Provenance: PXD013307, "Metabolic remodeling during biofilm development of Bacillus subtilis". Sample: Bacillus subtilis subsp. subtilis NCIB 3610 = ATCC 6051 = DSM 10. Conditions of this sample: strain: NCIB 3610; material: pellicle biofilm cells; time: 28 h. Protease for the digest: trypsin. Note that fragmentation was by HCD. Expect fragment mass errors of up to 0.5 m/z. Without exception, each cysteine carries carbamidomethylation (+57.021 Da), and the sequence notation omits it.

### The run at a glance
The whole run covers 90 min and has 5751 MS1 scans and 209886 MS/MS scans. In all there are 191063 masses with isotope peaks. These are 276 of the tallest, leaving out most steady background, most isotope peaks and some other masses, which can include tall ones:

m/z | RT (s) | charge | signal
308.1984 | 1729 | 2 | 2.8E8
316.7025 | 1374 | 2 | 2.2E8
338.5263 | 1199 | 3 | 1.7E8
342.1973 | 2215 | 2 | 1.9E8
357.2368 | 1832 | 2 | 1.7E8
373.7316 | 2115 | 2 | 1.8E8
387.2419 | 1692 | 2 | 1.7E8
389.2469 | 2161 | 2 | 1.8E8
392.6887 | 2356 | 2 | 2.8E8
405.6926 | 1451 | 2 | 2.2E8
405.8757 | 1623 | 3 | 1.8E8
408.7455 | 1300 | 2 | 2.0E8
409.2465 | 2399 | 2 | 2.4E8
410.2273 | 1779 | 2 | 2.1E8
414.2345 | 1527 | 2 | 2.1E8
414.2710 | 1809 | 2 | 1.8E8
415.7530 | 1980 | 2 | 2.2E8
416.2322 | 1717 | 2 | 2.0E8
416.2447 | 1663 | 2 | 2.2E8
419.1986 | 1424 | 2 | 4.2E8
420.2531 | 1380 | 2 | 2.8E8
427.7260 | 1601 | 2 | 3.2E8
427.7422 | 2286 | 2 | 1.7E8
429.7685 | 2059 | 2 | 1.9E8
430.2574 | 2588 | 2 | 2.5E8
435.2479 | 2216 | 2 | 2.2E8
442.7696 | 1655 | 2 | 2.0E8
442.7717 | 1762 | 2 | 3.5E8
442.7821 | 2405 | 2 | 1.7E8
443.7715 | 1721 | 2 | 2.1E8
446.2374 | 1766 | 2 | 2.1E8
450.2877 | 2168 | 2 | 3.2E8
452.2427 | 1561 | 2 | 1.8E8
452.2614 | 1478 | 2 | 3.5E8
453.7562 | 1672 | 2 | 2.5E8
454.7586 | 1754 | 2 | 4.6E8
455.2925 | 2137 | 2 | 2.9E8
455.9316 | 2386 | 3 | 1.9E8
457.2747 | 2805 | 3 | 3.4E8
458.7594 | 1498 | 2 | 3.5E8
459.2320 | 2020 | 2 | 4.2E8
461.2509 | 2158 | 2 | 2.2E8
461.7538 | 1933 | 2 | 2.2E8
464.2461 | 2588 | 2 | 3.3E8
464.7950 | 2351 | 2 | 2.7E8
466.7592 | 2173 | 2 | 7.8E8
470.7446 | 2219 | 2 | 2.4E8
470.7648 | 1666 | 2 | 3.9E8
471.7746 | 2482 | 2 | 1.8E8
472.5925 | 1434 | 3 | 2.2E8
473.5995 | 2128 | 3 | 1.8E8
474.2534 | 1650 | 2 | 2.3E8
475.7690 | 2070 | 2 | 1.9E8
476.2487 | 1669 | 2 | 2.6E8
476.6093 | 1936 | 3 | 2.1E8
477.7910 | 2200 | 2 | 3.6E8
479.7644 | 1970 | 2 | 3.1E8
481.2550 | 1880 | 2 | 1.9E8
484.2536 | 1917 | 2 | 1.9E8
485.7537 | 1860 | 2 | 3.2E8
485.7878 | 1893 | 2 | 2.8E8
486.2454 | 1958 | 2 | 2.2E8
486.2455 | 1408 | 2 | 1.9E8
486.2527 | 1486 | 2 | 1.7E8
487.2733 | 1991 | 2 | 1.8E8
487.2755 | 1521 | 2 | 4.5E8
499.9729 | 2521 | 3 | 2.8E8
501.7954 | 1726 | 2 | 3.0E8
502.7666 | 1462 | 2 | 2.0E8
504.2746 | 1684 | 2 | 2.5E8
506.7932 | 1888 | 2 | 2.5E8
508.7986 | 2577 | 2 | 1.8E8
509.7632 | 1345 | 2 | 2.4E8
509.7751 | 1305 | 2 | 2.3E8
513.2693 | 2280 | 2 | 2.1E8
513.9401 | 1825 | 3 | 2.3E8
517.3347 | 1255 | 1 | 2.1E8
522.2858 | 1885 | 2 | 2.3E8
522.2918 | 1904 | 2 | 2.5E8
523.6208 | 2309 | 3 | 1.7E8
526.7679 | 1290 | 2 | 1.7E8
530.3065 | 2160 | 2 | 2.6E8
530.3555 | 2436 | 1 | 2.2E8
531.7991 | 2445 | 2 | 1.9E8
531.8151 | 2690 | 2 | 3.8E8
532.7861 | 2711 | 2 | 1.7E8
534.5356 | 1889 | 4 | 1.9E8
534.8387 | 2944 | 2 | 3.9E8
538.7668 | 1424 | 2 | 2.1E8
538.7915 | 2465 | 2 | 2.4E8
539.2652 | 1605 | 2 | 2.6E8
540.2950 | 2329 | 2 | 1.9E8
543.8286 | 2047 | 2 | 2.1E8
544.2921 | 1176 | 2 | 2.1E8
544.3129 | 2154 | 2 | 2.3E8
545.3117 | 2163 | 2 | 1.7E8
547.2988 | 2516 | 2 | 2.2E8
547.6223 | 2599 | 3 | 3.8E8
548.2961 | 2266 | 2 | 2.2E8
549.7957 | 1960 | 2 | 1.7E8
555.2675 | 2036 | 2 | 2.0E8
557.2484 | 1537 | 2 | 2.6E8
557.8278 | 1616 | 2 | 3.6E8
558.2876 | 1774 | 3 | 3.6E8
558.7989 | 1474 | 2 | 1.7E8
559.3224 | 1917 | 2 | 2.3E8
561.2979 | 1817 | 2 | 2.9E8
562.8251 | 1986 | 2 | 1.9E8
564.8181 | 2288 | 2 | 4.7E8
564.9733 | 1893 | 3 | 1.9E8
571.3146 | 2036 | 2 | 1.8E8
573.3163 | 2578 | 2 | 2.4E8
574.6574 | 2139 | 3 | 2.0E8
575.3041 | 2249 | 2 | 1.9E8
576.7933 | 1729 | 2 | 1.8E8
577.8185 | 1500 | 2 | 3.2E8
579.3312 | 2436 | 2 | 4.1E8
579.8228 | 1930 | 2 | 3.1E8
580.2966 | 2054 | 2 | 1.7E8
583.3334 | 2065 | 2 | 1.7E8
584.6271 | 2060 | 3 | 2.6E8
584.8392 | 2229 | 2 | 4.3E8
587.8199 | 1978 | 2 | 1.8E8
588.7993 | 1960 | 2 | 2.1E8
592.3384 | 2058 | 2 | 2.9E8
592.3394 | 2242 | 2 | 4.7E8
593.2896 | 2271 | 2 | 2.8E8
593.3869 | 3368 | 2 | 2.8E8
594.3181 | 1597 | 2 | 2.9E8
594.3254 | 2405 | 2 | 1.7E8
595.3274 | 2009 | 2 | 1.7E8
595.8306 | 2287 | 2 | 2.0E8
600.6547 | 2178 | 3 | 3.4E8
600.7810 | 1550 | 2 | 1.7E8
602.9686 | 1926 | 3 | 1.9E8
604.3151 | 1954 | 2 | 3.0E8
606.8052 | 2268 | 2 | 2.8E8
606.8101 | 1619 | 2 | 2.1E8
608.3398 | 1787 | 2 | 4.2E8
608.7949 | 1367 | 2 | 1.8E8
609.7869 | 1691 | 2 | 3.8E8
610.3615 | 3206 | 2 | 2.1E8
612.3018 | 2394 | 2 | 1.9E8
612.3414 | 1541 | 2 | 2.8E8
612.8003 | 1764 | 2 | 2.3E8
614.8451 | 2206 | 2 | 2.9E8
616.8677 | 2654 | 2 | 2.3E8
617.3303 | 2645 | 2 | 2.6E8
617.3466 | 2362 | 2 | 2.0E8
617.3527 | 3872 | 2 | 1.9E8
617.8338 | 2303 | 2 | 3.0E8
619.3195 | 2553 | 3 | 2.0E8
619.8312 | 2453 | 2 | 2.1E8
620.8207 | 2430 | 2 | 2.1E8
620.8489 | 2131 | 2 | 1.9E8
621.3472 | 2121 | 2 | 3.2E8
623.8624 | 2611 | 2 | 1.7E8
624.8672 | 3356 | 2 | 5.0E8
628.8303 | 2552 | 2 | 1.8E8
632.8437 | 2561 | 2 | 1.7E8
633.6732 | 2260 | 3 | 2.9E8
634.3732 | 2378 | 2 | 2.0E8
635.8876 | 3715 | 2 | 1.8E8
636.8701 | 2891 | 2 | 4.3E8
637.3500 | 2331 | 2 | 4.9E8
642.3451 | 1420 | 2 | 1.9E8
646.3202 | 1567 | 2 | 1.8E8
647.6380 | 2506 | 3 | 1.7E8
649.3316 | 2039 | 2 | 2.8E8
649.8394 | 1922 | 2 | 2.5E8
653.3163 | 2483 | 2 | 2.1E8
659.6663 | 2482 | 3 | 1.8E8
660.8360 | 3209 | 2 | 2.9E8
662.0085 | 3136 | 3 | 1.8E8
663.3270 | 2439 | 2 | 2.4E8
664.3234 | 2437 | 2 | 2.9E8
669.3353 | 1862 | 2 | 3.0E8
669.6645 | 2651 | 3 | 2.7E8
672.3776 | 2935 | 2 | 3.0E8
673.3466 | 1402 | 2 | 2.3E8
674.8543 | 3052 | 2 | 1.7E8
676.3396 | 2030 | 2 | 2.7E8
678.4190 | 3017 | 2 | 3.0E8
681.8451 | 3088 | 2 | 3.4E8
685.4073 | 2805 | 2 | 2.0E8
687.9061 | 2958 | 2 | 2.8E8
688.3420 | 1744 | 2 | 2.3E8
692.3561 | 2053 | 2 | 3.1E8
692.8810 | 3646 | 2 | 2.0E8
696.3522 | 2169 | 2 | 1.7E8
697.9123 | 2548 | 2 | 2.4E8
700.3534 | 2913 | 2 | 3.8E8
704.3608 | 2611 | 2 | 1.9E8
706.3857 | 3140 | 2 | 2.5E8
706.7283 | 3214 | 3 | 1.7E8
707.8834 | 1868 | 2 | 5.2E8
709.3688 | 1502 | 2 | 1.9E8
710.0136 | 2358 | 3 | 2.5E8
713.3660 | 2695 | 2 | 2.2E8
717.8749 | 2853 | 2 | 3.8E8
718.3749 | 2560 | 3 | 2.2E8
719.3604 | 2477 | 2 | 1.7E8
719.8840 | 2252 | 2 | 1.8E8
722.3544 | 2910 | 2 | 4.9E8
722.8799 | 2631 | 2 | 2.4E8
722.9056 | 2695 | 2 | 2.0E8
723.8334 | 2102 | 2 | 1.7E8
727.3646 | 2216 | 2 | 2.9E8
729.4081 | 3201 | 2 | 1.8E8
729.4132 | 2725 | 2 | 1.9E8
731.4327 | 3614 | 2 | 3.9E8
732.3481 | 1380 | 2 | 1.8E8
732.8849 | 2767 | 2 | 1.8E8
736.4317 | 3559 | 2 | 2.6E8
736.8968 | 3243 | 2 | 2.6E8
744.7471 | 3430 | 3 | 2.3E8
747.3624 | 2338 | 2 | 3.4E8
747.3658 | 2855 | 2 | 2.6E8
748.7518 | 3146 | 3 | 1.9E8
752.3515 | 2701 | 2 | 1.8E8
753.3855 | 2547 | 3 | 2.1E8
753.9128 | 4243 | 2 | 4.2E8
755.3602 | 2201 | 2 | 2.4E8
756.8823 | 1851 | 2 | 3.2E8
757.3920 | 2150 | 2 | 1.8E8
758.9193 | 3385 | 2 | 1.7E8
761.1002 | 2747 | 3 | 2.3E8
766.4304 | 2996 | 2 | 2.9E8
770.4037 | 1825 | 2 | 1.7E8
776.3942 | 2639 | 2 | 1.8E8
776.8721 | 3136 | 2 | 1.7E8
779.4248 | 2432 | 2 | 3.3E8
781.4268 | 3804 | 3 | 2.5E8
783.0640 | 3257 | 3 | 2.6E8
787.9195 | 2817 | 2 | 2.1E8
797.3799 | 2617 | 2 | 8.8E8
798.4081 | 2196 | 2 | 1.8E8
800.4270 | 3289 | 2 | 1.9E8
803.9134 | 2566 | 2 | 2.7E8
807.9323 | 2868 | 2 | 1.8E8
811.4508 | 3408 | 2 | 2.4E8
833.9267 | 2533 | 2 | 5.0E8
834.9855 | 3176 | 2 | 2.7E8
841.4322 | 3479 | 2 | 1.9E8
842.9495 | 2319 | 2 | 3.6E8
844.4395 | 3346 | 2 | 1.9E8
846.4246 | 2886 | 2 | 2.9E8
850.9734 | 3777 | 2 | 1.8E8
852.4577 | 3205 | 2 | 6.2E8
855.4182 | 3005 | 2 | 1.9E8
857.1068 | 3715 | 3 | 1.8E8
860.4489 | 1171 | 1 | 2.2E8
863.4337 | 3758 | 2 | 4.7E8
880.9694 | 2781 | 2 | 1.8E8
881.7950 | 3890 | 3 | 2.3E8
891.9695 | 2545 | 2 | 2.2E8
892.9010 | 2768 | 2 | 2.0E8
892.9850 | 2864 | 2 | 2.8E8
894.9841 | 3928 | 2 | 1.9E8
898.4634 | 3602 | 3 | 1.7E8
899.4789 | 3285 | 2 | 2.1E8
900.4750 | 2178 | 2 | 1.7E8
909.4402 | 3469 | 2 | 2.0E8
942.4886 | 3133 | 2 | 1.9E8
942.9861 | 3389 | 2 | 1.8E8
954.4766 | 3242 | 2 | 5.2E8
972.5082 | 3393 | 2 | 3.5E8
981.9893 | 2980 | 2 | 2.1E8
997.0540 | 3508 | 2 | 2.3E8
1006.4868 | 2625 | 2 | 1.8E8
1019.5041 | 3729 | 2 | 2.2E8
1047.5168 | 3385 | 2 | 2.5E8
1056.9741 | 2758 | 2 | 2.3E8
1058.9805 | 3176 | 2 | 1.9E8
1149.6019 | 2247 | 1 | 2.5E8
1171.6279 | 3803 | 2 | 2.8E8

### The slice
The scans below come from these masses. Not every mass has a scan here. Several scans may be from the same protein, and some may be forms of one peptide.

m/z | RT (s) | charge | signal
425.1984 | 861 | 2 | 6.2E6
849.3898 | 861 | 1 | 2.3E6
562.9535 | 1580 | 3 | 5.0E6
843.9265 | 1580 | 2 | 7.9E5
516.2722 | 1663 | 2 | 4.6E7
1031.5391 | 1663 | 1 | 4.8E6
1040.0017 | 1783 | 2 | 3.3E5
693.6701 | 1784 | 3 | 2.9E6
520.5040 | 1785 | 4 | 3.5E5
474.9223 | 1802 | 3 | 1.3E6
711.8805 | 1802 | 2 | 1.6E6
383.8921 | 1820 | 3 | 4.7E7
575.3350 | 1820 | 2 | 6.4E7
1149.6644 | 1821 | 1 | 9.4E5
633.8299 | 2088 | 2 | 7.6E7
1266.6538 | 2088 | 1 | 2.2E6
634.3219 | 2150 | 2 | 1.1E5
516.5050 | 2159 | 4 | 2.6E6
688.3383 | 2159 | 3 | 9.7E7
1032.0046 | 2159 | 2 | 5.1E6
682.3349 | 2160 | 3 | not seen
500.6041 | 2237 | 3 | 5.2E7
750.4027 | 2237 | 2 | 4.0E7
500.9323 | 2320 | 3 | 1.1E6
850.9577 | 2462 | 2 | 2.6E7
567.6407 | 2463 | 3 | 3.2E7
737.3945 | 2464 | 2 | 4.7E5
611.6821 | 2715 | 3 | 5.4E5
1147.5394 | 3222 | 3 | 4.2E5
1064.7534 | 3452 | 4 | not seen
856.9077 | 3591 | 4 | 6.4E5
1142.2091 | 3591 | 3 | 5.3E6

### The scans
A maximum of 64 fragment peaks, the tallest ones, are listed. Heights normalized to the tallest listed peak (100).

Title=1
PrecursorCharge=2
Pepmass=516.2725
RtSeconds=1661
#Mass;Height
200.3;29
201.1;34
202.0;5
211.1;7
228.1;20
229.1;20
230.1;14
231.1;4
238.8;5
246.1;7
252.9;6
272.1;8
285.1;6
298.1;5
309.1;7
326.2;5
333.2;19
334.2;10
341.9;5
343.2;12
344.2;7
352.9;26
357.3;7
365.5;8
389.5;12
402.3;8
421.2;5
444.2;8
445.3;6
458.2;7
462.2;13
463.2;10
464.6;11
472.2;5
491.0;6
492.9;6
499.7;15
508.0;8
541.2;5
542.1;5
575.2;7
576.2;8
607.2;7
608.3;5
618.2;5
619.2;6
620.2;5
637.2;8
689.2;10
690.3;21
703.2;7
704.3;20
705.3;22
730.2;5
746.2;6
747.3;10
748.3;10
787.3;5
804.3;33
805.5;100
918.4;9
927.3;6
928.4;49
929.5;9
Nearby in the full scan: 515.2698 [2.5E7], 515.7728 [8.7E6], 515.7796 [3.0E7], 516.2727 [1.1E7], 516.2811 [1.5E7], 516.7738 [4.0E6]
Candidate sequences:
* NLDNIESVK (95%)
Ion assignments: 211.1 -> b2-17; 228.1 -> b2; 246.1 -> y2; 326.2 -> b3-17; 333.2 -> y3; 343.2 -> b3; 444.2 -> y4-18; 462.2 -> y4; 575.2 -> y5; 689.2 -> y6; 787.3 -> y7-17; 804.3 -> y7

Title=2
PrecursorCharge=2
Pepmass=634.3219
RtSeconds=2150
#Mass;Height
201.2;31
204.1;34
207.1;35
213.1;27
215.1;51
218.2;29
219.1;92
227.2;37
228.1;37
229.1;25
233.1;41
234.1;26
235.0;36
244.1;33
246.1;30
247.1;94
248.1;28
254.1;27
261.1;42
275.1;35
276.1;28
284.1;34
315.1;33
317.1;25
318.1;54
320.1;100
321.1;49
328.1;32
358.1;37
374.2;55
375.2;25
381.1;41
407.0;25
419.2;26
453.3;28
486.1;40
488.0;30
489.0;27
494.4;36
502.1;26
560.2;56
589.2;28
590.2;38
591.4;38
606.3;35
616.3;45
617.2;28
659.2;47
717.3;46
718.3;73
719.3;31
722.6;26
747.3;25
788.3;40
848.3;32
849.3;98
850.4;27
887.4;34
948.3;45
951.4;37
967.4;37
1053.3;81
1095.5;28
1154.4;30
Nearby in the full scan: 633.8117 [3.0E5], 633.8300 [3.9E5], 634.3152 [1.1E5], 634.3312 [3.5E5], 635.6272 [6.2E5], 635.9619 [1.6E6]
Candidate sequences:
* TAFVMGASQ(deam)GIGK (90%)
Ion assignments: 204.1 -> y2; 317.1 -> y3; 320.1 -> b3; 374.2 -> y4; 419.2 -> b4; 589.2 -> b6-18; 590.2 -> y6; 718.3 -> y8; 719.3 -> y8+i; 747.3 -> b8-18; 849.3 -> y9; 850.4 -> y9+i; 948.3 -> y10; 951.4 -> b10; 1095.5 -> y11

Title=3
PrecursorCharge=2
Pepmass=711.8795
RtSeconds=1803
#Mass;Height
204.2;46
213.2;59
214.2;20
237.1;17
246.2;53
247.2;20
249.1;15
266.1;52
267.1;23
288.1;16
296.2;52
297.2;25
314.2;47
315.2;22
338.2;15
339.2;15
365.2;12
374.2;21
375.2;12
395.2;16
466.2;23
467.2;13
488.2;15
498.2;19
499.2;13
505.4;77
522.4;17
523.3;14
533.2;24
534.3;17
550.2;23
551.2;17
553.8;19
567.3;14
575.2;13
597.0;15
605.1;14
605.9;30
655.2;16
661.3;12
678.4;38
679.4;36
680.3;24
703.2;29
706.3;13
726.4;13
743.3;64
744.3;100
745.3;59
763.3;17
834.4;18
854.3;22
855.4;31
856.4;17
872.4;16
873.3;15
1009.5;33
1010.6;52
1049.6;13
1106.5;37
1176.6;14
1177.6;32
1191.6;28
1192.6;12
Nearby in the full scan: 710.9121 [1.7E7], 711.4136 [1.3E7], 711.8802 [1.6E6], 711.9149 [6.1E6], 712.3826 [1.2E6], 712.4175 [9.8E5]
Compared with scan 2, this peptide measures about 155.12 Da heavier. Shared peaks include that scan's y2 and y4. Moved by the same mass: that scan's b10 to 1106.5 (b11 here).
Candidate sequences:
* RTAFVMGASQGIGK (90%)
Ion assignments: 204.2 -> y2; 374.2 -> y4; 575.2 -> b5; 678.4 -> a6; 706.3 -> b6; 763.3 -> b7; 834.4 -> b8; 1049.6 -> b10; 1106.5 -> b11

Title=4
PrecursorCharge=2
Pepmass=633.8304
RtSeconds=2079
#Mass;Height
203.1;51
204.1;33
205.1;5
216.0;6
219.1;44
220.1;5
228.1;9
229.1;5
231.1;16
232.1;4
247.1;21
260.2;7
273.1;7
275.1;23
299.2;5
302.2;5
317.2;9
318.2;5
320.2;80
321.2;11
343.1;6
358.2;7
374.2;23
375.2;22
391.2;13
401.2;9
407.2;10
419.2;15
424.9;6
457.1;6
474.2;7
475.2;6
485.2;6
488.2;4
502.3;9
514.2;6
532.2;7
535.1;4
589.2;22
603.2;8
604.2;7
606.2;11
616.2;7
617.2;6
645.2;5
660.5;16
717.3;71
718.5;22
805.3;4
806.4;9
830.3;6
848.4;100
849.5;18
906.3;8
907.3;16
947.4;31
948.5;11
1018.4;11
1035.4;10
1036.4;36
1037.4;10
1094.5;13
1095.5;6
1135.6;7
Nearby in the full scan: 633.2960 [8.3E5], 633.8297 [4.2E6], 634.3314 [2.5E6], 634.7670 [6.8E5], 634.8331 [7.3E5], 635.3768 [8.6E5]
Compared with scan 2, this peptide measures about 0.98 Da lighter. Shared peaks include scan 2's b3, b4, y2, y3 and y4.
Candidate sequences:
* TAFVMGASQGIGK (99%)
Ion assignments: 204.1 -> y2; 299.2 -> y3-18; 302.2 -> b3-18; 317.2 -> y3; 320.2 -> b3; 374.2 -> y4; 391.2 -> a4; 401.2 -> b4-18; 419.2 -> b4; 474.2 -> y10(2+); 485.2 -> y5-17; 502.3 -> y5; 532.2 -> b5-18; 589.2 -> y6 or b6-18; 717.3 -> y8; 718.5 -> y8+i; 830.3 -> y9-18; 848.4 -> y9; 849.5 -> y9+i; 947.4 -> y10; 948.5 -> y10+i; 1094.5 -> y11; 1095.5 -> y11+i

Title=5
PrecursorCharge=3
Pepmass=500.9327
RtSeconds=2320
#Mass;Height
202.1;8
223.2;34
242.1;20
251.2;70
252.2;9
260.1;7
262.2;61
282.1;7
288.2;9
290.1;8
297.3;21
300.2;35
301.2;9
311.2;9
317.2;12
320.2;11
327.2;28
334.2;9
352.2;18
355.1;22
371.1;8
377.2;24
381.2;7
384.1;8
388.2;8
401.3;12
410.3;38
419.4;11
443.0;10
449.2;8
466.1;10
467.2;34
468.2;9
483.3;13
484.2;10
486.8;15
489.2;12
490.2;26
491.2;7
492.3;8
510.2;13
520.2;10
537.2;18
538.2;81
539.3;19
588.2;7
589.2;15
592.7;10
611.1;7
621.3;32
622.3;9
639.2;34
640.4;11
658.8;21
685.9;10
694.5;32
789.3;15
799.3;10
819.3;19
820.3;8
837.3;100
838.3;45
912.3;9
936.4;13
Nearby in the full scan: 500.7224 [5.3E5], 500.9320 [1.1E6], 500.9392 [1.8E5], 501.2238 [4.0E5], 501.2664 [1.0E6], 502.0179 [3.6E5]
Candidate sequences:
* LADQHFSLVIN(deam)SR (99%)
Ion assignments: 262.2 -> y2; 282.1 -> b3-18; 300.2 -> b3; 352.2 -> y6(2+); 377.2 -> y3; 490.2 -> y4; 491.2 -> y4+i; 537.2 -> y9(2+) or a5; 589.2 -> y5; 658.8 -> y11(2+); 694.5 -> y12(2+); 789.3 -> y7; 799.3 -> b7; 936.4 -> y8

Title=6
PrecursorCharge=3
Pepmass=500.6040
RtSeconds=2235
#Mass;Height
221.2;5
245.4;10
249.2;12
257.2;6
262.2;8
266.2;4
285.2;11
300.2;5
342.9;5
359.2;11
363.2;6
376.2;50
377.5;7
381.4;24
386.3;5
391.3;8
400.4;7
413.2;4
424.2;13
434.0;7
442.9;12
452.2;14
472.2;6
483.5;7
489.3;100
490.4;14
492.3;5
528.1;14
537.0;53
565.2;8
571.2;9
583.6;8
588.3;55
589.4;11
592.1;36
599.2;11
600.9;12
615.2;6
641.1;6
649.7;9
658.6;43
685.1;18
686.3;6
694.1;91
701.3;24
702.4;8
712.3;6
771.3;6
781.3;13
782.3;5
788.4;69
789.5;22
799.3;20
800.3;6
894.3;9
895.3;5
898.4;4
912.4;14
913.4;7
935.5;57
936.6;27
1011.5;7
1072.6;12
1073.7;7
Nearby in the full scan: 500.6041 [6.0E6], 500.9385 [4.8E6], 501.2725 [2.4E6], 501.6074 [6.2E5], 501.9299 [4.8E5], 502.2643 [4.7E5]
Relative to scan 5, the neutral mass is about 0.99 Da lighter. Recurring here: that scan's b3, b7, y2, y11(2+) and y12(2+).
Candidate sequences:
* LADQHFSLVINSR (99%)
Ion assignments: 245.4 -> y4(2+); 262.2 -> y2; 300.2 -> b3; 359.2 -> y3-17; 376.2 -> y3; 391.3 -> b7-18(2+); 400.4 -> b7(2+); 472.2 -> y4-17; 489.3 -> y4; 490.4 -> y4+i; 537.0 -> y9(2+); 565.2 -> b5; 571.2 -> y5-17; 588.3 -> y5; 589.4 -> y5+i; 600.9 -> y10(2+); 658.6 -> y11(2+); 694.1 -> y12(2+); 701.3 -> y6; 702.4 -> y6+i; 712.3 -> b6; 781.3 -> b7-18; 788.4 -> y7; 789.5 -> y7+i; 799.3 -> b7; 800.3 -> b7+i; 894.3 -> b8-18; 895.3 -> b8-18+i; 912.4 -> b8; 913.4 -> b8+i; 935.5 -> y8; 936.6 -> y8+i; 1011.5 -> b9; 1072.6 -> y9; 1073.7 -> y9+i

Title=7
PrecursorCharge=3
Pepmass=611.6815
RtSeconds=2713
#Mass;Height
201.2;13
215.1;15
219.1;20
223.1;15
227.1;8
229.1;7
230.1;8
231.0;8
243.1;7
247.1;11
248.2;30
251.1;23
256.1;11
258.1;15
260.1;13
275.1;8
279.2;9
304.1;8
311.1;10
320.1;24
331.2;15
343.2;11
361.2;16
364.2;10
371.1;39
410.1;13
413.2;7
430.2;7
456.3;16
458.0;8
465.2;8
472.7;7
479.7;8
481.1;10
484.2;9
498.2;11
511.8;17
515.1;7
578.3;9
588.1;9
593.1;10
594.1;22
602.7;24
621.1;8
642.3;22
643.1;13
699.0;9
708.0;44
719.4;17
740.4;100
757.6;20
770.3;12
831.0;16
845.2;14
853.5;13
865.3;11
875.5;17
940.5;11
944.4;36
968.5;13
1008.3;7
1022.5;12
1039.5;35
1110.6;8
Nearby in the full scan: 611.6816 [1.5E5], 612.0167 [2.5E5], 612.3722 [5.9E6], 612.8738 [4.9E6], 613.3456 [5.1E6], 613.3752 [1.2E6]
Candidate sequences: none found

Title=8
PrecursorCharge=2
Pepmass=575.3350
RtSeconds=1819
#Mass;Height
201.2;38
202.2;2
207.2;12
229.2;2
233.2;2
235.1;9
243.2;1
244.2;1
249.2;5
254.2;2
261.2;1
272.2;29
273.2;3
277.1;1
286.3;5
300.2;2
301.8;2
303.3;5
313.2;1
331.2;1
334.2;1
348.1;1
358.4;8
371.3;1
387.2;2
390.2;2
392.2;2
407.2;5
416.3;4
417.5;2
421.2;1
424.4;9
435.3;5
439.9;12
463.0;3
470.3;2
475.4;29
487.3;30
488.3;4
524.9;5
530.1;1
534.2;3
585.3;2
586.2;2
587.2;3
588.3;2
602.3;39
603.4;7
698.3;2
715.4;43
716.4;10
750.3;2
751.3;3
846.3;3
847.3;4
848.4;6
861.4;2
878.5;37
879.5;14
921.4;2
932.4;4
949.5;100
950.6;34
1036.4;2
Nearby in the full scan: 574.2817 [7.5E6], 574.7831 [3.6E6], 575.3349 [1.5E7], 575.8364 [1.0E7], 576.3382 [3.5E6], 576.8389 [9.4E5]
Candidate sequences:
* TVAYIDAIKR (99%)
Ion assignments: 201.2 -> b2; 272.2 -> b3; 286.3 -> y2-17; 303.3 -> y2; 358.4 -> y6(2+); 407.2 -> a4; 416.3 -> y3; 435.3 -> b4; 439.9 -> y7(2+); 475.4 -> y8(2+); 487.3 -> y4; 488.3 -> y4+i; 524.9 -> y9(2+); 585.3 -> y5-17; 602.3 -> y5; 603.4 -> y5+i; 715.4 -> y6; 847.3 -> b8; 878.5 -> y7; 879.5 -> y7+i; 932.4 -> y8-17; 949.5 -> y8; 950.6 -> y8+i

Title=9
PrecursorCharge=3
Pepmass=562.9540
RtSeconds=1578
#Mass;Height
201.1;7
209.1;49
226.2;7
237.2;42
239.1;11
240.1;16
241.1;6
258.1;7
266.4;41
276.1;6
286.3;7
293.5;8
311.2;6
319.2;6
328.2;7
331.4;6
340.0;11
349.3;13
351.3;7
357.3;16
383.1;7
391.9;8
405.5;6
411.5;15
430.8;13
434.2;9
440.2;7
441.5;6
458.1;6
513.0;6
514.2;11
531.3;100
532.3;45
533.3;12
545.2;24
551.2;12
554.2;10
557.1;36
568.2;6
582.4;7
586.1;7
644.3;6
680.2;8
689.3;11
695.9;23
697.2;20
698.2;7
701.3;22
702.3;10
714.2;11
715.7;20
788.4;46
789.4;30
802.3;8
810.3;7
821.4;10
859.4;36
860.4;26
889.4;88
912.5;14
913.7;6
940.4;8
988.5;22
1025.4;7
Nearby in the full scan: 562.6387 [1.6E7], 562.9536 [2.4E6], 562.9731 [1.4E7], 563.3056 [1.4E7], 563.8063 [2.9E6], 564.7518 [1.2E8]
Candidate sequences:
* QEAEEQIASGIPMKR (99%)
Ion assignments: 240.1 -> b2-18; 258.1 -> b2; 266.4 -> y4(2+); 311.2 -> b3-18; 351.3 -> y6(2+); 434.2 -> y3; 440.2 -> b4-18; 458.1 -> b4; 514.2 -> y4-17; 531.3 -> y4; 532.3 -> y4+i; 551.2 -> y10(2+); 557.1 -> precursor-18(3+); 644.3 -> y5; 697.2 -> b6-18; 701.3 -> y6; 702.3 -> y6+i; 715.7 -> y13(2+); 788.4 -> y7; 789.4 -> y7+i; 810.3 -> b7-18; 859.4 -> y8; 1025.4 -> b10-18

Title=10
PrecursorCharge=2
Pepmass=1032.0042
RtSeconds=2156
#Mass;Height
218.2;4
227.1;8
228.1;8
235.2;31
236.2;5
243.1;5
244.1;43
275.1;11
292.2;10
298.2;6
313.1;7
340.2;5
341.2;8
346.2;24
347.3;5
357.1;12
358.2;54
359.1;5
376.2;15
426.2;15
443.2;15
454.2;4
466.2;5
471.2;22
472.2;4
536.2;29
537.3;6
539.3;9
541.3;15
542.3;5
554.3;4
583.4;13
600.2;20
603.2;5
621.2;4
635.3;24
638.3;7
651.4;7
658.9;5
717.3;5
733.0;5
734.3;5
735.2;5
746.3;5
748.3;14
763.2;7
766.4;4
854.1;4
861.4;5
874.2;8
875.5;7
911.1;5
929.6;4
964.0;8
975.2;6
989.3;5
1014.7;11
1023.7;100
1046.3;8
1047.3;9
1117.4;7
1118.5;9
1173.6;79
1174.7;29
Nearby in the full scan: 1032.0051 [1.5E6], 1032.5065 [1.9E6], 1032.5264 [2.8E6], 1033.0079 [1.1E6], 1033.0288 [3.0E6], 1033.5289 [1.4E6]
Candidate sequences:
* HPEASVIVLAGDMSDQHTR (90%)
Ion assignments: 235.2 -> b2; 346.2 -> b3-18; 541.3 -> y4; 542.3 -> y4+i; 603.2 -> b6-18; 621.2 -> b6; 638.3 -> y5-18; 734.3 -> b7; 874.2 -> y7; 989.3 -> y8; 1046.3 -> y9; 1117.4 -> y10

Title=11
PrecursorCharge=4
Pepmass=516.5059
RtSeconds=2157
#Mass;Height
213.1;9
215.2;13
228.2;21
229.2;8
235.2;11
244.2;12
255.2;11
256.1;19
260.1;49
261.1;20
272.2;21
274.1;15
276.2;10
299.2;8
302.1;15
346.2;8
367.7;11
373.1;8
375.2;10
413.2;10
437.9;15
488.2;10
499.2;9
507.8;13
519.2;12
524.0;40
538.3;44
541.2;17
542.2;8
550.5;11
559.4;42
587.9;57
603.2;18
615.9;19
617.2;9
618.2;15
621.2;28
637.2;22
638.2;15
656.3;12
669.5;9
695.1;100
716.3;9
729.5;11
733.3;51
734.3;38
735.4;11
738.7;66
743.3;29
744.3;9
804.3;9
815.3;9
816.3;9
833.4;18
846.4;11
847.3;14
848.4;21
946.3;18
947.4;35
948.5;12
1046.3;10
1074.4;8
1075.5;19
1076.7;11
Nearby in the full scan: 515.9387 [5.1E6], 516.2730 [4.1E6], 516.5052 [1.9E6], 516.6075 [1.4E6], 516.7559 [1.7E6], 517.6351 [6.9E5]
The same neutral mass as scan 10, in a different charge state and at about the same time. Recurring here: scan 10's b2, b6, y4 and y9.
Candidate sequences:
* HPEASVIVLAGDMSDQHTR (99%)
Ion assignments: 235.2 -> b2; 276.2 -> y2; 367.7 -> b7(2+); 413.2 -> y3; 524.0 -> y9(2+); 538.3 -> b11(2+); 541.2 -> y4; 559.4 -> y10(2+); 603.2 -> b6-18; 615.9 -> y11(2+); 621.2 -> b6; 656.3 -> y5; 716.3 -> b7-18; 743.3 -> y6; 744.3 -> y6+i; 815.3 -> y15(2+) or b8-18; 833.4 -> b8; 1046.3 -> y9; 1074.4 -> b11

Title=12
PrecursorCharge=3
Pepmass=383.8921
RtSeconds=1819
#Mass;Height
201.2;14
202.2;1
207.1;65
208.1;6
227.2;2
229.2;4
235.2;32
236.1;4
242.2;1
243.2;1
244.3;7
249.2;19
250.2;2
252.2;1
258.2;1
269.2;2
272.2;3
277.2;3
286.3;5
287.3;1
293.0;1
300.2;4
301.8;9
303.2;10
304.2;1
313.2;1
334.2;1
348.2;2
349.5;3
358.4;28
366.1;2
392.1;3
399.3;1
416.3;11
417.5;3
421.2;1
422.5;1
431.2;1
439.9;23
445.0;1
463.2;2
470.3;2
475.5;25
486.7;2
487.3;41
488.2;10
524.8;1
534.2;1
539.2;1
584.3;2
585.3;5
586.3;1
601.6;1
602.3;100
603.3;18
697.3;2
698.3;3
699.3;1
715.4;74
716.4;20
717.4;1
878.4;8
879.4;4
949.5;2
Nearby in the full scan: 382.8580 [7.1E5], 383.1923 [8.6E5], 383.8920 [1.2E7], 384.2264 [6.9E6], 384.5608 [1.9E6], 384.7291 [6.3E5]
Same neutral mass as scan 8, in a different charge state and at about the same time. Shared peaks include that scan's y3, y4, y5, y6, y6(2+), y7, y7(2+) and y8(2+).
Candidate sequences:
* TVAYIDAIKR (99%)
Ion assignments: 201.2 -> b2; 272.2 -> b3; 286.3 -> y2-17; 301.8 -> y5(2+); 303.2 -> y2; 358.4 -> y6(2+); 416.3 -> y3; 417.5 -> y3+i; 439.9 -> y7(2+); 475.5 -> y8(2+); 487.3 -> y4; 584.3 -> y5-18; 585.3 -> y5-17; 586.3 -> y5-17+i; 602.3 -> y5; 603.3 -> y5+i; 715.4 -> y6; 716.4 -> y6+i; 878.4 -> y7; 879.4 -> y7+i

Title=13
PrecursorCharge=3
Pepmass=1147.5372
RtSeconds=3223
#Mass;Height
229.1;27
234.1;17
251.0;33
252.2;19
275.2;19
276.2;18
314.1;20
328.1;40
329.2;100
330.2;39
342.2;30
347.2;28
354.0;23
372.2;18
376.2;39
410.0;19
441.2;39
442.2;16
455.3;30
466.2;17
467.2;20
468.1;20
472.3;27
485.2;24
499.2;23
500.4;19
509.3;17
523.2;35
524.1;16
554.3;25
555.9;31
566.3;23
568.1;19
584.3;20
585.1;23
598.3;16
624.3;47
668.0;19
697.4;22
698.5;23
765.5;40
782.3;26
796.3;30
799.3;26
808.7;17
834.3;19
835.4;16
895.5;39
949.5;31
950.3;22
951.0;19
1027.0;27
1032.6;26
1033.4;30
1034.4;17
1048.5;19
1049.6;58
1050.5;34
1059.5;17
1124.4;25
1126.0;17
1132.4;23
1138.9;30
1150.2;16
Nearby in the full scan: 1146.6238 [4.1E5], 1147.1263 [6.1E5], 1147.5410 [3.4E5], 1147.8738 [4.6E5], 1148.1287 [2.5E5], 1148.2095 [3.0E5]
Candidate sequences:
* LDVLINNIPGGAPDTFDNCNIEDM(ox)TATFTQK (99%)
Ion assignments: 229.1 -> b2; 275.2 -> y2; 328.1 -> b3; 376.2 -> y3; 441.2 -> b4; 472.3 -> y8(2+); 523.2 -> y4; 524.1 -> y4+i; 554.3 -> b5; 624.3 -> y5; 782.3 -> b7; 796.3 -> y7; 895.5 -> b8; 1049.6 -> b10; 1050.5 -> b10+i; 1132.4 -> y19(2+)

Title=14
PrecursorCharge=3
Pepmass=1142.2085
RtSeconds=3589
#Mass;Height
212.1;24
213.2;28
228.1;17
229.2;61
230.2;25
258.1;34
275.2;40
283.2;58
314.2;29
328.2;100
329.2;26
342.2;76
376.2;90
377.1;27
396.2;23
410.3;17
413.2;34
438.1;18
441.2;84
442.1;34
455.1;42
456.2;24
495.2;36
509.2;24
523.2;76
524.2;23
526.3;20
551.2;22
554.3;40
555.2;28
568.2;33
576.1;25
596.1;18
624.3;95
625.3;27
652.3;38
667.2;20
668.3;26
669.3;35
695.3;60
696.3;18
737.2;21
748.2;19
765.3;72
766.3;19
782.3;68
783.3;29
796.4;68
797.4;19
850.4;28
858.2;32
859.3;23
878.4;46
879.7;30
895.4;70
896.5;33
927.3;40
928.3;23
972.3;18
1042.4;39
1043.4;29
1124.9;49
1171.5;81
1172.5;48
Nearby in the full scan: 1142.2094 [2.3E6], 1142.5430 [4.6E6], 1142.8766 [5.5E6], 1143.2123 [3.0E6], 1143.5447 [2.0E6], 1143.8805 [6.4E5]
Against scan 13, the neutral mass is about 15.99 Da lighter. The peaks in common include scan 13's b5, b7, b8, y2, y3, y4, y5 and y7.
Candidate sequences:
* LDVLINNIPGGAPDTFDNCNIEDMTATFTQK (99%)
Ion assignments: 229.2 -> b2; 275.2 -> y2; 328.2 -> b3; 376.2 -> y3; 377.1 -> y3+i; 441.2 -> b4; 442.1 -> b4+i; 523.2 -> y4; 524.2 -> y4+i; 526.3 -> a5; 554.3 -> b5; 624.3 -> y5; 625.3 -> y5+i; 668.3 -> b6; 695.3 -> y6; 696.3 -> y6+i; 782.3 -> b7; 783.3 -> b7+i; 796.4 -> y7; 797.4 -> y7+i; 878.4 -> b8-17; 895.4 -> b8; 896.5 -> b8+i; 927.3 -> y8; 928.3 -> y8+i; 1042.4 -> y9; 1043.4 -> y9+i; 1124.9 -> y19(2+); 1171.5 -> y10; 1172.5 -> y10+i

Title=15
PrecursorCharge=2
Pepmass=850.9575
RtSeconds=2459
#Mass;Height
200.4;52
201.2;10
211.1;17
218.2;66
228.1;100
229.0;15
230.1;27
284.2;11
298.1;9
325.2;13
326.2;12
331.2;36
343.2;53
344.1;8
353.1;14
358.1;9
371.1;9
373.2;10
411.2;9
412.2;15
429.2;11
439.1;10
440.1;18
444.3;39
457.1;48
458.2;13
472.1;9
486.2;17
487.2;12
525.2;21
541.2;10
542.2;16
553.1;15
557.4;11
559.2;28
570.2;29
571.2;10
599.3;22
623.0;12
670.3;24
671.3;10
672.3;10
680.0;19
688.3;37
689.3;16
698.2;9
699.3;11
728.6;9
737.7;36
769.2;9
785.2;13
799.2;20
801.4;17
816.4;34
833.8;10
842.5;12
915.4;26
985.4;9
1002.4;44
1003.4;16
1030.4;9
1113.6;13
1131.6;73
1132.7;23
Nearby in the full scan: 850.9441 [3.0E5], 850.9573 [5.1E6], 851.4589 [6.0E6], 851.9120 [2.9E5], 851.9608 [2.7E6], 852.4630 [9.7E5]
Compared with scan 1, this peptide measures about 669.37 Da heavier. Recurring here: that scan's b2 and b3. Shifted by that mass: that scan's y2 to 915.4 (y8 here), y3 to 1002.4 (y9 here), y4 to 1131.6 (y10 here).
Candidate sequences:
* NLDNIESVKEDILAK (99%)
Ion assignments: 211.1 -> b2-17; 218.2 -> y2; 228.1 -> b2; 331.2 -> y3; 343.2 -> b3; 429.2 -> a4; 439.1 -> b4-18; 440.1 -> b4-17; 444.3 -> y4; 457.1 -> b4; 458.2 -> b4+i; 542.2 -> a5 or y5-17; 553.1 -> b5-17; 559.2 -> y5; 570.2 -> b5; 571.2 -> b5+i; 623.0 -> y11(2+); 670.3 -> y6-18; 680.0 -> y12(2+); 688.3 -> y6; 689.3 -> y6+i; 699.3 -> b6; 737.7 -> y13(2+); 769.2 -> b7-17; 816.4 -> y7; 915.4 -> y8; 985.4 -> y9-17 or a9; 1002.4 -> y9; 1003.4 -> y9+i; 1113.6 -> y10-18; 1131.6 -> y10; 1132.7 -> y10+i

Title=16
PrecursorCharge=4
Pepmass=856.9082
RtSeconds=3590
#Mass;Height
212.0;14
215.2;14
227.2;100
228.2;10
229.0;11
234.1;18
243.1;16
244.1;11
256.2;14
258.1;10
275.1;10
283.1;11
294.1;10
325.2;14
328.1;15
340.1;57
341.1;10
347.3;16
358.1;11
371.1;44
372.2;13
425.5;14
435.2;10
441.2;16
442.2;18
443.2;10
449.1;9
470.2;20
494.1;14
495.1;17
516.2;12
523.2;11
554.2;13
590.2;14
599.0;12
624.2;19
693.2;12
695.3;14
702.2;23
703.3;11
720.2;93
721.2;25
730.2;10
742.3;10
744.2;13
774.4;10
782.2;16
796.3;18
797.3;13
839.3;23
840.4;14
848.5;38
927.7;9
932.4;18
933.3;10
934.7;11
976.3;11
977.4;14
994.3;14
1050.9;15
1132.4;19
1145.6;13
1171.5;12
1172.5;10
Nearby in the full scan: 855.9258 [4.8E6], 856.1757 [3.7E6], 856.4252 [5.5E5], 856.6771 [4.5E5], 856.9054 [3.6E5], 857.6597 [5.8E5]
The same neutral mass as scan 14, in a different charge state and at about the same time. The peaks in common include that scan's b4, b5, y2, y4, y5, y6, y7 and y10.
Candidate sequences:
* LDVLINNIPGGAPDTFDNCNIEDMTATFTQK (90%)
Ion assignments: 229.0 -> b2; 258.1 -> y2-17; 275.1 -> y2; 328.1 -> b3; 358.1 -> y3-18; 441.2 -> b4; 523.2 -> y4; 554.2 -> b5; 624.2 -> y5; 695.3 -> y6; 796.3 -> y7; 1171.5 -> y10; 1172.5 -> y10+i

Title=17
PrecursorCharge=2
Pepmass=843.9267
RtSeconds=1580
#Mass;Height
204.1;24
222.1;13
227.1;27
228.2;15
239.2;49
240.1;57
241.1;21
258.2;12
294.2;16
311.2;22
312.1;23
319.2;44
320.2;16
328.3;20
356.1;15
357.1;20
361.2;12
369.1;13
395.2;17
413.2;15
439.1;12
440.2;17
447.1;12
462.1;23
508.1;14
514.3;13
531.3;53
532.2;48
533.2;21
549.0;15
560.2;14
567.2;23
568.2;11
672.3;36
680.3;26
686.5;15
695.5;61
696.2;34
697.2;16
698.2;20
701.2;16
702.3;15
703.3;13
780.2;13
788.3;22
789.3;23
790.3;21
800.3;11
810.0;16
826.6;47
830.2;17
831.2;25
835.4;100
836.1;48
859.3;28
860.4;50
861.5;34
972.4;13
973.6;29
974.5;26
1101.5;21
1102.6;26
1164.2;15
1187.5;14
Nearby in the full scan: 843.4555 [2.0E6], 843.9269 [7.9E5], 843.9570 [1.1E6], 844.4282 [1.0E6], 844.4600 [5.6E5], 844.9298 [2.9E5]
The same neutral mass as scan 9, at another charge and at about the same time. Shared peaks include scan 9's b2, y4, y6, y7 and y8.
Candidate sequences:
* QEAEEQIASGIPMKR (98%)
Ion assignments: 240.1 -> b2-18; 258.2 -> b2; 311.2 -> b3-18; 312.1 -> b3-17; 440.2 -> b4-18; 514.3 -> y4-17; 531.3 -> y4; 698.2 -> b6-17; 701.2 -> y6; 788.3 -> y7; 835.4 -> precursor-18(2+); 859.3 -> y8; 972.4 -> y9

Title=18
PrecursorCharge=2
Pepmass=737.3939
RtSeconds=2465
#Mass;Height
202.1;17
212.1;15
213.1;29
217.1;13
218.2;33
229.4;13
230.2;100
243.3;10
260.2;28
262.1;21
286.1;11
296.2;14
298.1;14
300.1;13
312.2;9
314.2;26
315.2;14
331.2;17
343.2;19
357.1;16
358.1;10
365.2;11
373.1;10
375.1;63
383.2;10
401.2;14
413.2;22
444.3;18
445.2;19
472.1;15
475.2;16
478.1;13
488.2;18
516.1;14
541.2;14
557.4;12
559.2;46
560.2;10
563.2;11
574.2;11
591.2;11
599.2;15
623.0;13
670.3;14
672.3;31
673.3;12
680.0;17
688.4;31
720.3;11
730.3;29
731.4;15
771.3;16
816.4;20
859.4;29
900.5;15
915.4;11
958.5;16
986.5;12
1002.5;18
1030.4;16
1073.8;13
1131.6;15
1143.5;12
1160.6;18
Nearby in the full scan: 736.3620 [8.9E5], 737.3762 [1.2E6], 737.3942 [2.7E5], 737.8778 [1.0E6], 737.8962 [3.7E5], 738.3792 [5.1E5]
Compared with scan 15, the neutral mass is about 227.13 Da lighter. The two peak together, so the shorter may have broken off the longer in the ion source. The peaks in common include scan 15's y3, y4, y6, y7, y9, y10, y11(2+) and y12(2+). Shifted by that mass: that scan's b4 to 230.2 (b2 here), b5 to 343.2 (b3 here), b6 to 472.1 (b4 here).
Candidate sequences:
* DNIESVKEDILAK (99%)
Ion assignments: 202.1 -> a2; 212.1 -> b2-18; 213.1 -> b2-17; 218.2 -> y2; 230.2 -> b2; 314.2 -> y3-17; 331.2 -> y3; 343.2 -> b3; 444.3 -> y4; 472.1 -> b4; 541.2 -> b5-18; 559.2 -> b5; 560.2 -> b5+i; 623.0 -> y11(2+); 670.3 -> y6-18; 680.0 -> y12(2+); 688.4 -> y6; 816.4 -> y7; 915.4 -> b8; 1002.5 -> y9; 1030.4 -> b9; 1131.6 -> y10; 1143.5 -> b10

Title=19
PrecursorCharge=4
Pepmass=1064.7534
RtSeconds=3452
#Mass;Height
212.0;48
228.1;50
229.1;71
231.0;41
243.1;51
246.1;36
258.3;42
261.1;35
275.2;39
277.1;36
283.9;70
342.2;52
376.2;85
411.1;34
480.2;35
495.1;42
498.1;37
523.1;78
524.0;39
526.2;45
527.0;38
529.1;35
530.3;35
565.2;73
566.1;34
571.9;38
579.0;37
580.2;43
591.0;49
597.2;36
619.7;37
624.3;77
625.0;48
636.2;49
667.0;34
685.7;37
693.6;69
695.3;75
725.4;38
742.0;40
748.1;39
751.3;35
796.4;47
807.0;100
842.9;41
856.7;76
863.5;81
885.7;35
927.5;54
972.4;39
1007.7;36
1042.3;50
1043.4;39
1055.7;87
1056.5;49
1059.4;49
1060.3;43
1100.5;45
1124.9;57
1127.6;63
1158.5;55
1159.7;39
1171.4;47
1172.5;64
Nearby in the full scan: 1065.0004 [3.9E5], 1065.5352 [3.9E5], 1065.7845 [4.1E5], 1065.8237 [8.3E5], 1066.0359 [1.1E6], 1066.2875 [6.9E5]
Candidate sequences:
* IESQCGRLDVLINNIPGGAPDTFDNCNIEDMTATFTQK isolated at M+1 (80%)
Ion assignments: 243.1 -> b2; 275.2 -> y2; 376.2 -> y3; 523.1 -> y4; 624.3 -> y5; 695.3 -> y6; 796.4 -> y7; 807.0 -> b14(2+); 863.5 -> b15(2+); 927.5 -> y8; 1042.3 -> y9; 1043.4 -> y9+i; 1059.4 -> b9; 1124.9 -> y19(2+); 1158.5 -> b10; 1159.7 -> b10+i; 1171.4 -> y10

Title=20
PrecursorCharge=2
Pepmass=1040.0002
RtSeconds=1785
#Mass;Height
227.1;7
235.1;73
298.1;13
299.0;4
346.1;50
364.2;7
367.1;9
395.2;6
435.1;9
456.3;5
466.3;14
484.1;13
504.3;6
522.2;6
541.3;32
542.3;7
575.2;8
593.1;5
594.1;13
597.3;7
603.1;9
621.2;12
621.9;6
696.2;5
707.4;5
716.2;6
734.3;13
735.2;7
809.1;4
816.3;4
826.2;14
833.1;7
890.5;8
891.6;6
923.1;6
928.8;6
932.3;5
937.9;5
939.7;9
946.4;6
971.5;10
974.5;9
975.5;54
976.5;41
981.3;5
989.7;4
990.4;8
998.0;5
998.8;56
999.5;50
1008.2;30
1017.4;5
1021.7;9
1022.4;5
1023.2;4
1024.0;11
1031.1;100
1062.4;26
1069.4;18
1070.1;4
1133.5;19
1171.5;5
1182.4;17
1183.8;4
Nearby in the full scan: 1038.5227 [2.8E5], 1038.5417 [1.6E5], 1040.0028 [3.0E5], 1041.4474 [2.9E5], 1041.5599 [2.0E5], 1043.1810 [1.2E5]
Against scan 11, the neutral mass is about 15.99 Da heavier. Recurring here: that scan's b2, b6 and y4. Moved by the same mass: scan 11's y9 to 1062.4.
Candidate sequences:
* HPEASVIVLAGDM(ox)SDQHTR (99%)
Ion assignments: 235.1 -> b2; 346.1 -> b3-18; 364.2 -> b3; 395.2 -> y3-18; 435.1 -> b4; 504.3 -> b5-18; 522.2 -> b5; 541.3 -> y4; 542.3 -> y4+i; 603.1 -> b6-18; 621.2 -> b6; 734.3 -> b7; 735.2 -> b7+i; 890.5 -> y7; 891.6 -> y7+i; 923.1 -> y17(2+); 946.4 -> b9; 971.5 -> y18(2+); 999.5 -> b10-18; 1017.4 -> b10; 1031.1 -> precursor-18(2+); 1062.4 -> y9; 1133.5 -> y10; 1171.5 -> b12-18

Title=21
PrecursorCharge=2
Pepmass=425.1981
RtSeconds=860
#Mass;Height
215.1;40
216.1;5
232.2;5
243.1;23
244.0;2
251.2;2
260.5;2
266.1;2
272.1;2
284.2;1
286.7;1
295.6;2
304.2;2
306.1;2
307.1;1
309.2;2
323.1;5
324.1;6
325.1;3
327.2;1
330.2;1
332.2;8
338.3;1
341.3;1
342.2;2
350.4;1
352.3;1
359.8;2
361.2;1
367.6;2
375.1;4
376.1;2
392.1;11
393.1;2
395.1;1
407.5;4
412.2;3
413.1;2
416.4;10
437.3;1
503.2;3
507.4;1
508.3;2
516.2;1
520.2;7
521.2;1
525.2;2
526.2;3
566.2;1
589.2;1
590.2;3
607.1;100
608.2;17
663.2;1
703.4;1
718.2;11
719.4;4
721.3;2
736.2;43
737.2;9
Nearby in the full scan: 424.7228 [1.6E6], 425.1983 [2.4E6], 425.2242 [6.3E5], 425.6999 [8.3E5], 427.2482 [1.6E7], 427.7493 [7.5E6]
Candidate sequences:
* IESQCGR (99%)
Ion assignments: 215.1 -> a2; 232.2 -> y2; 243.1 -> b2; 375.1 -> y3-17; 392.1 -> y3; 393.1 -> y3+i; 416.4 -> precursor-18(2+); 503.2 -> y4-17; 520.2 -> y4; 521.2 -> y4+i; 607.1 -> y5; 608.2 -> y5+i; 718.2 -> y6-18; 736.2 -> y6; 737.2 -> y6+i

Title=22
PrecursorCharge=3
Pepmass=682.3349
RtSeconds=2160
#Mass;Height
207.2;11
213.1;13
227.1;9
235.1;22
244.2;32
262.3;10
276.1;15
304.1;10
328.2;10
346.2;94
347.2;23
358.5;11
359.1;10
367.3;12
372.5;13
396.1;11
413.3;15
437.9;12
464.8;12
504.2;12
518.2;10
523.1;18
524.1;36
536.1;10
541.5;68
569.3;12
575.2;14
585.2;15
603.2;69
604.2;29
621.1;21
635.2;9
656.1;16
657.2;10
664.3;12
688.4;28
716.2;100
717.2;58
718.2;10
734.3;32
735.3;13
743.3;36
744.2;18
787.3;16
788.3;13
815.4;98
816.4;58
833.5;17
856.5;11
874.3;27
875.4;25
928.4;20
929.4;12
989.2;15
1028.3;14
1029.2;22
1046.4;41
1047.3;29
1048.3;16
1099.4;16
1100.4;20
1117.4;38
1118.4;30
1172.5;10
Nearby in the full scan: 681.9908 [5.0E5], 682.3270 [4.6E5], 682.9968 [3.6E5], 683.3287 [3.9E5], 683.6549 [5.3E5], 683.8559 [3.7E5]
Candidate sequences: none found

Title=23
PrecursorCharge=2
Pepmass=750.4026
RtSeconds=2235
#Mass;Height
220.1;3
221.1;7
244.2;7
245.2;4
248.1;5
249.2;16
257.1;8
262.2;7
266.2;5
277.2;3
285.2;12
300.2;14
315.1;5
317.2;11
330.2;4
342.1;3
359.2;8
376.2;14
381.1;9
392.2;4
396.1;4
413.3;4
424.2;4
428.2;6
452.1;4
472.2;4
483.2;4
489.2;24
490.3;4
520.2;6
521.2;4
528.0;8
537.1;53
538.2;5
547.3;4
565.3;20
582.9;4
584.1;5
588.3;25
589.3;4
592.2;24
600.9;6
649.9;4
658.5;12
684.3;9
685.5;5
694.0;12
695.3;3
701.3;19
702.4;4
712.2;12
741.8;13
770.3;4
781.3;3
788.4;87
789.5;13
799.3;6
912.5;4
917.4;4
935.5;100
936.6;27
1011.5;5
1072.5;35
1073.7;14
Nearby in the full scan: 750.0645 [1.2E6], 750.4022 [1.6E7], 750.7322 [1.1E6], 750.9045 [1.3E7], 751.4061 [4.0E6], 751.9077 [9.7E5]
Same neutral mass as scan 6, in a different charge state and at about the same time. Shared peaks include scan 6's y6, y7, y8, y9, y9(2+), y10(2+), y11(2+) and y12(2+).
Candidate sequences:
* LADQHFSLVINSR (99%)
Ion assignments: 244.2 -> y2-18; 262.2 -> y2; 300.2 -> b3; 359.2 -> y3-17; 376.2 -> y3; 428.2 -> b4; 472.2 -> y4-17; 489.2 -> y4; 490.3 -> y4+i; 528.0 -> y9-18(2+); 537.1 -> y9(2+); 547.3 -> b5-18; 565.3 -> b5; 588.3 -> y5; 589.3 -> y5+i; 600.9 -> y10(2+); 658.5 -> y11(2+); 684.3 -> y6-17 or a6; 694.0 -> y12(2+); 701.3 -> y6; 702.4 -> y6+i; 712.2 -> b6; 770.3 -> y7-18; 781.3 -> b7-18; 788.4 -> y7; 789.5 -> y7+i; 799.3 -> b7; 912.5 -> b8; 917.4 -> y8-18; 935.5 -> y8; 936.6 -> y8+i; 1011.5 -> b9; 1072.5 -> y9; 1073.7 -> y9+i

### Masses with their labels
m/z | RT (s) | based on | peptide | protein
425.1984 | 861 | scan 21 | IESQCGR | bacG
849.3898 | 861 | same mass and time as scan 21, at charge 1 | IESQCGR | bacG
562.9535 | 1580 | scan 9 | QEAEEQIASGIPMKR | a variant or close relative of bacG
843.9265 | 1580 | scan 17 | QEAEEQIASGIPMKR | a variant or close relative of bacG
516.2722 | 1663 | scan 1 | NLDNIESVK | bacG
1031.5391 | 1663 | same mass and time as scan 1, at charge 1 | NLDNIESVK | bacG
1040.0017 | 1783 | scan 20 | HPEASVIVLAGDM(ox)SDQHTR | bacG
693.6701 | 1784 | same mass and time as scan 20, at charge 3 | HPEASVIVLAGDM(ox)SDQHTR | bacG
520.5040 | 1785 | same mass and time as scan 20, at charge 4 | HPEASVIVLAGDM(ox)SDQHTR | bacG
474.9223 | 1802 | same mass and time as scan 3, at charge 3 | RTAFVMGASQGIGK | bacG
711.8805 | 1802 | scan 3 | RTAFVMGASQGIGK | bacG
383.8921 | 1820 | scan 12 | TVAYIDAIKR | bacG
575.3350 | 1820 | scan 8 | TVAYIDAIKR | bacG
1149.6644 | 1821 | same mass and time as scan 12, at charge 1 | TVAYIDAIKR | bacG
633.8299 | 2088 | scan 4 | TAFVMGASQGIGK | bacG
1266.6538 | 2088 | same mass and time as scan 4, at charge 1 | TAFVMGASQGIGK | bacG
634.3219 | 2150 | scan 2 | TAFVMGASQ(deam)GIGK | bacG
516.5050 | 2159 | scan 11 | HPEASVIVLAGDMSDQHTR | bacG
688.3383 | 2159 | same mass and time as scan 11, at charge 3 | HPEASVIVLAGDMSDQHTR | bacG
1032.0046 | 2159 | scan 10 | HPEASVIVLAGDMSDQHTR | bacG
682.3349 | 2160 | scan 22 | unlabelled | -
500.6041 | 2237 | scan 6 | LADQHFSLVINSR | bacG
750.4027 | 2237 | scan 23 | LADQHFSLVINSR | bacG
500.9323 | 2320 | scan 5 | LADQHFSLVIN(deam)SR | bacG
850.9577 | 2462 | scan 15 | NLDNIESVKEDILAK | bacG
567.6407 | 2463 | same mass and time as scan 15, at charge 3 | NLDNIESVKEDILAK | bacG
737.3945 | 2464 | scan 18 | DNIESVKEDILAK | bacG
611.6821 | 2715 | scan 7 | unlabelled | -
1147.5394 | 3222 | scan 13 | LDVLINNIPGGAPDTFDNCNIEDM(ox)TATFTQK | bacG
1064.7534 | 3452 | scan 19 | IESQCGRLDVLINNIPGGAPDTFDNCNIEDMTATFTQK isolated at M+1 (uncertain) | bacG, if the peptide is right
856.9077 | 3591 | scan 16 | LDVLINNIPGGAPDTFDNCNIEDMTATFTQK | bacG
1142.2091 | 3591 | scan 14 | LDVLINNIPGGAPDTFDNCNIEDMTATFTQK | bacG

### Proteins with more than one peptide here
- Scans 1, 2, 3, 4, 5, 6, 8, 9, 10, 11, 12, 13, 14, 15, 16, 17, 18, 20, 21 and 23: 11 peptides of NADPH-dependent reductase BacG (bacG, P39644) or of its close relatives. Scan 19 may belong here too.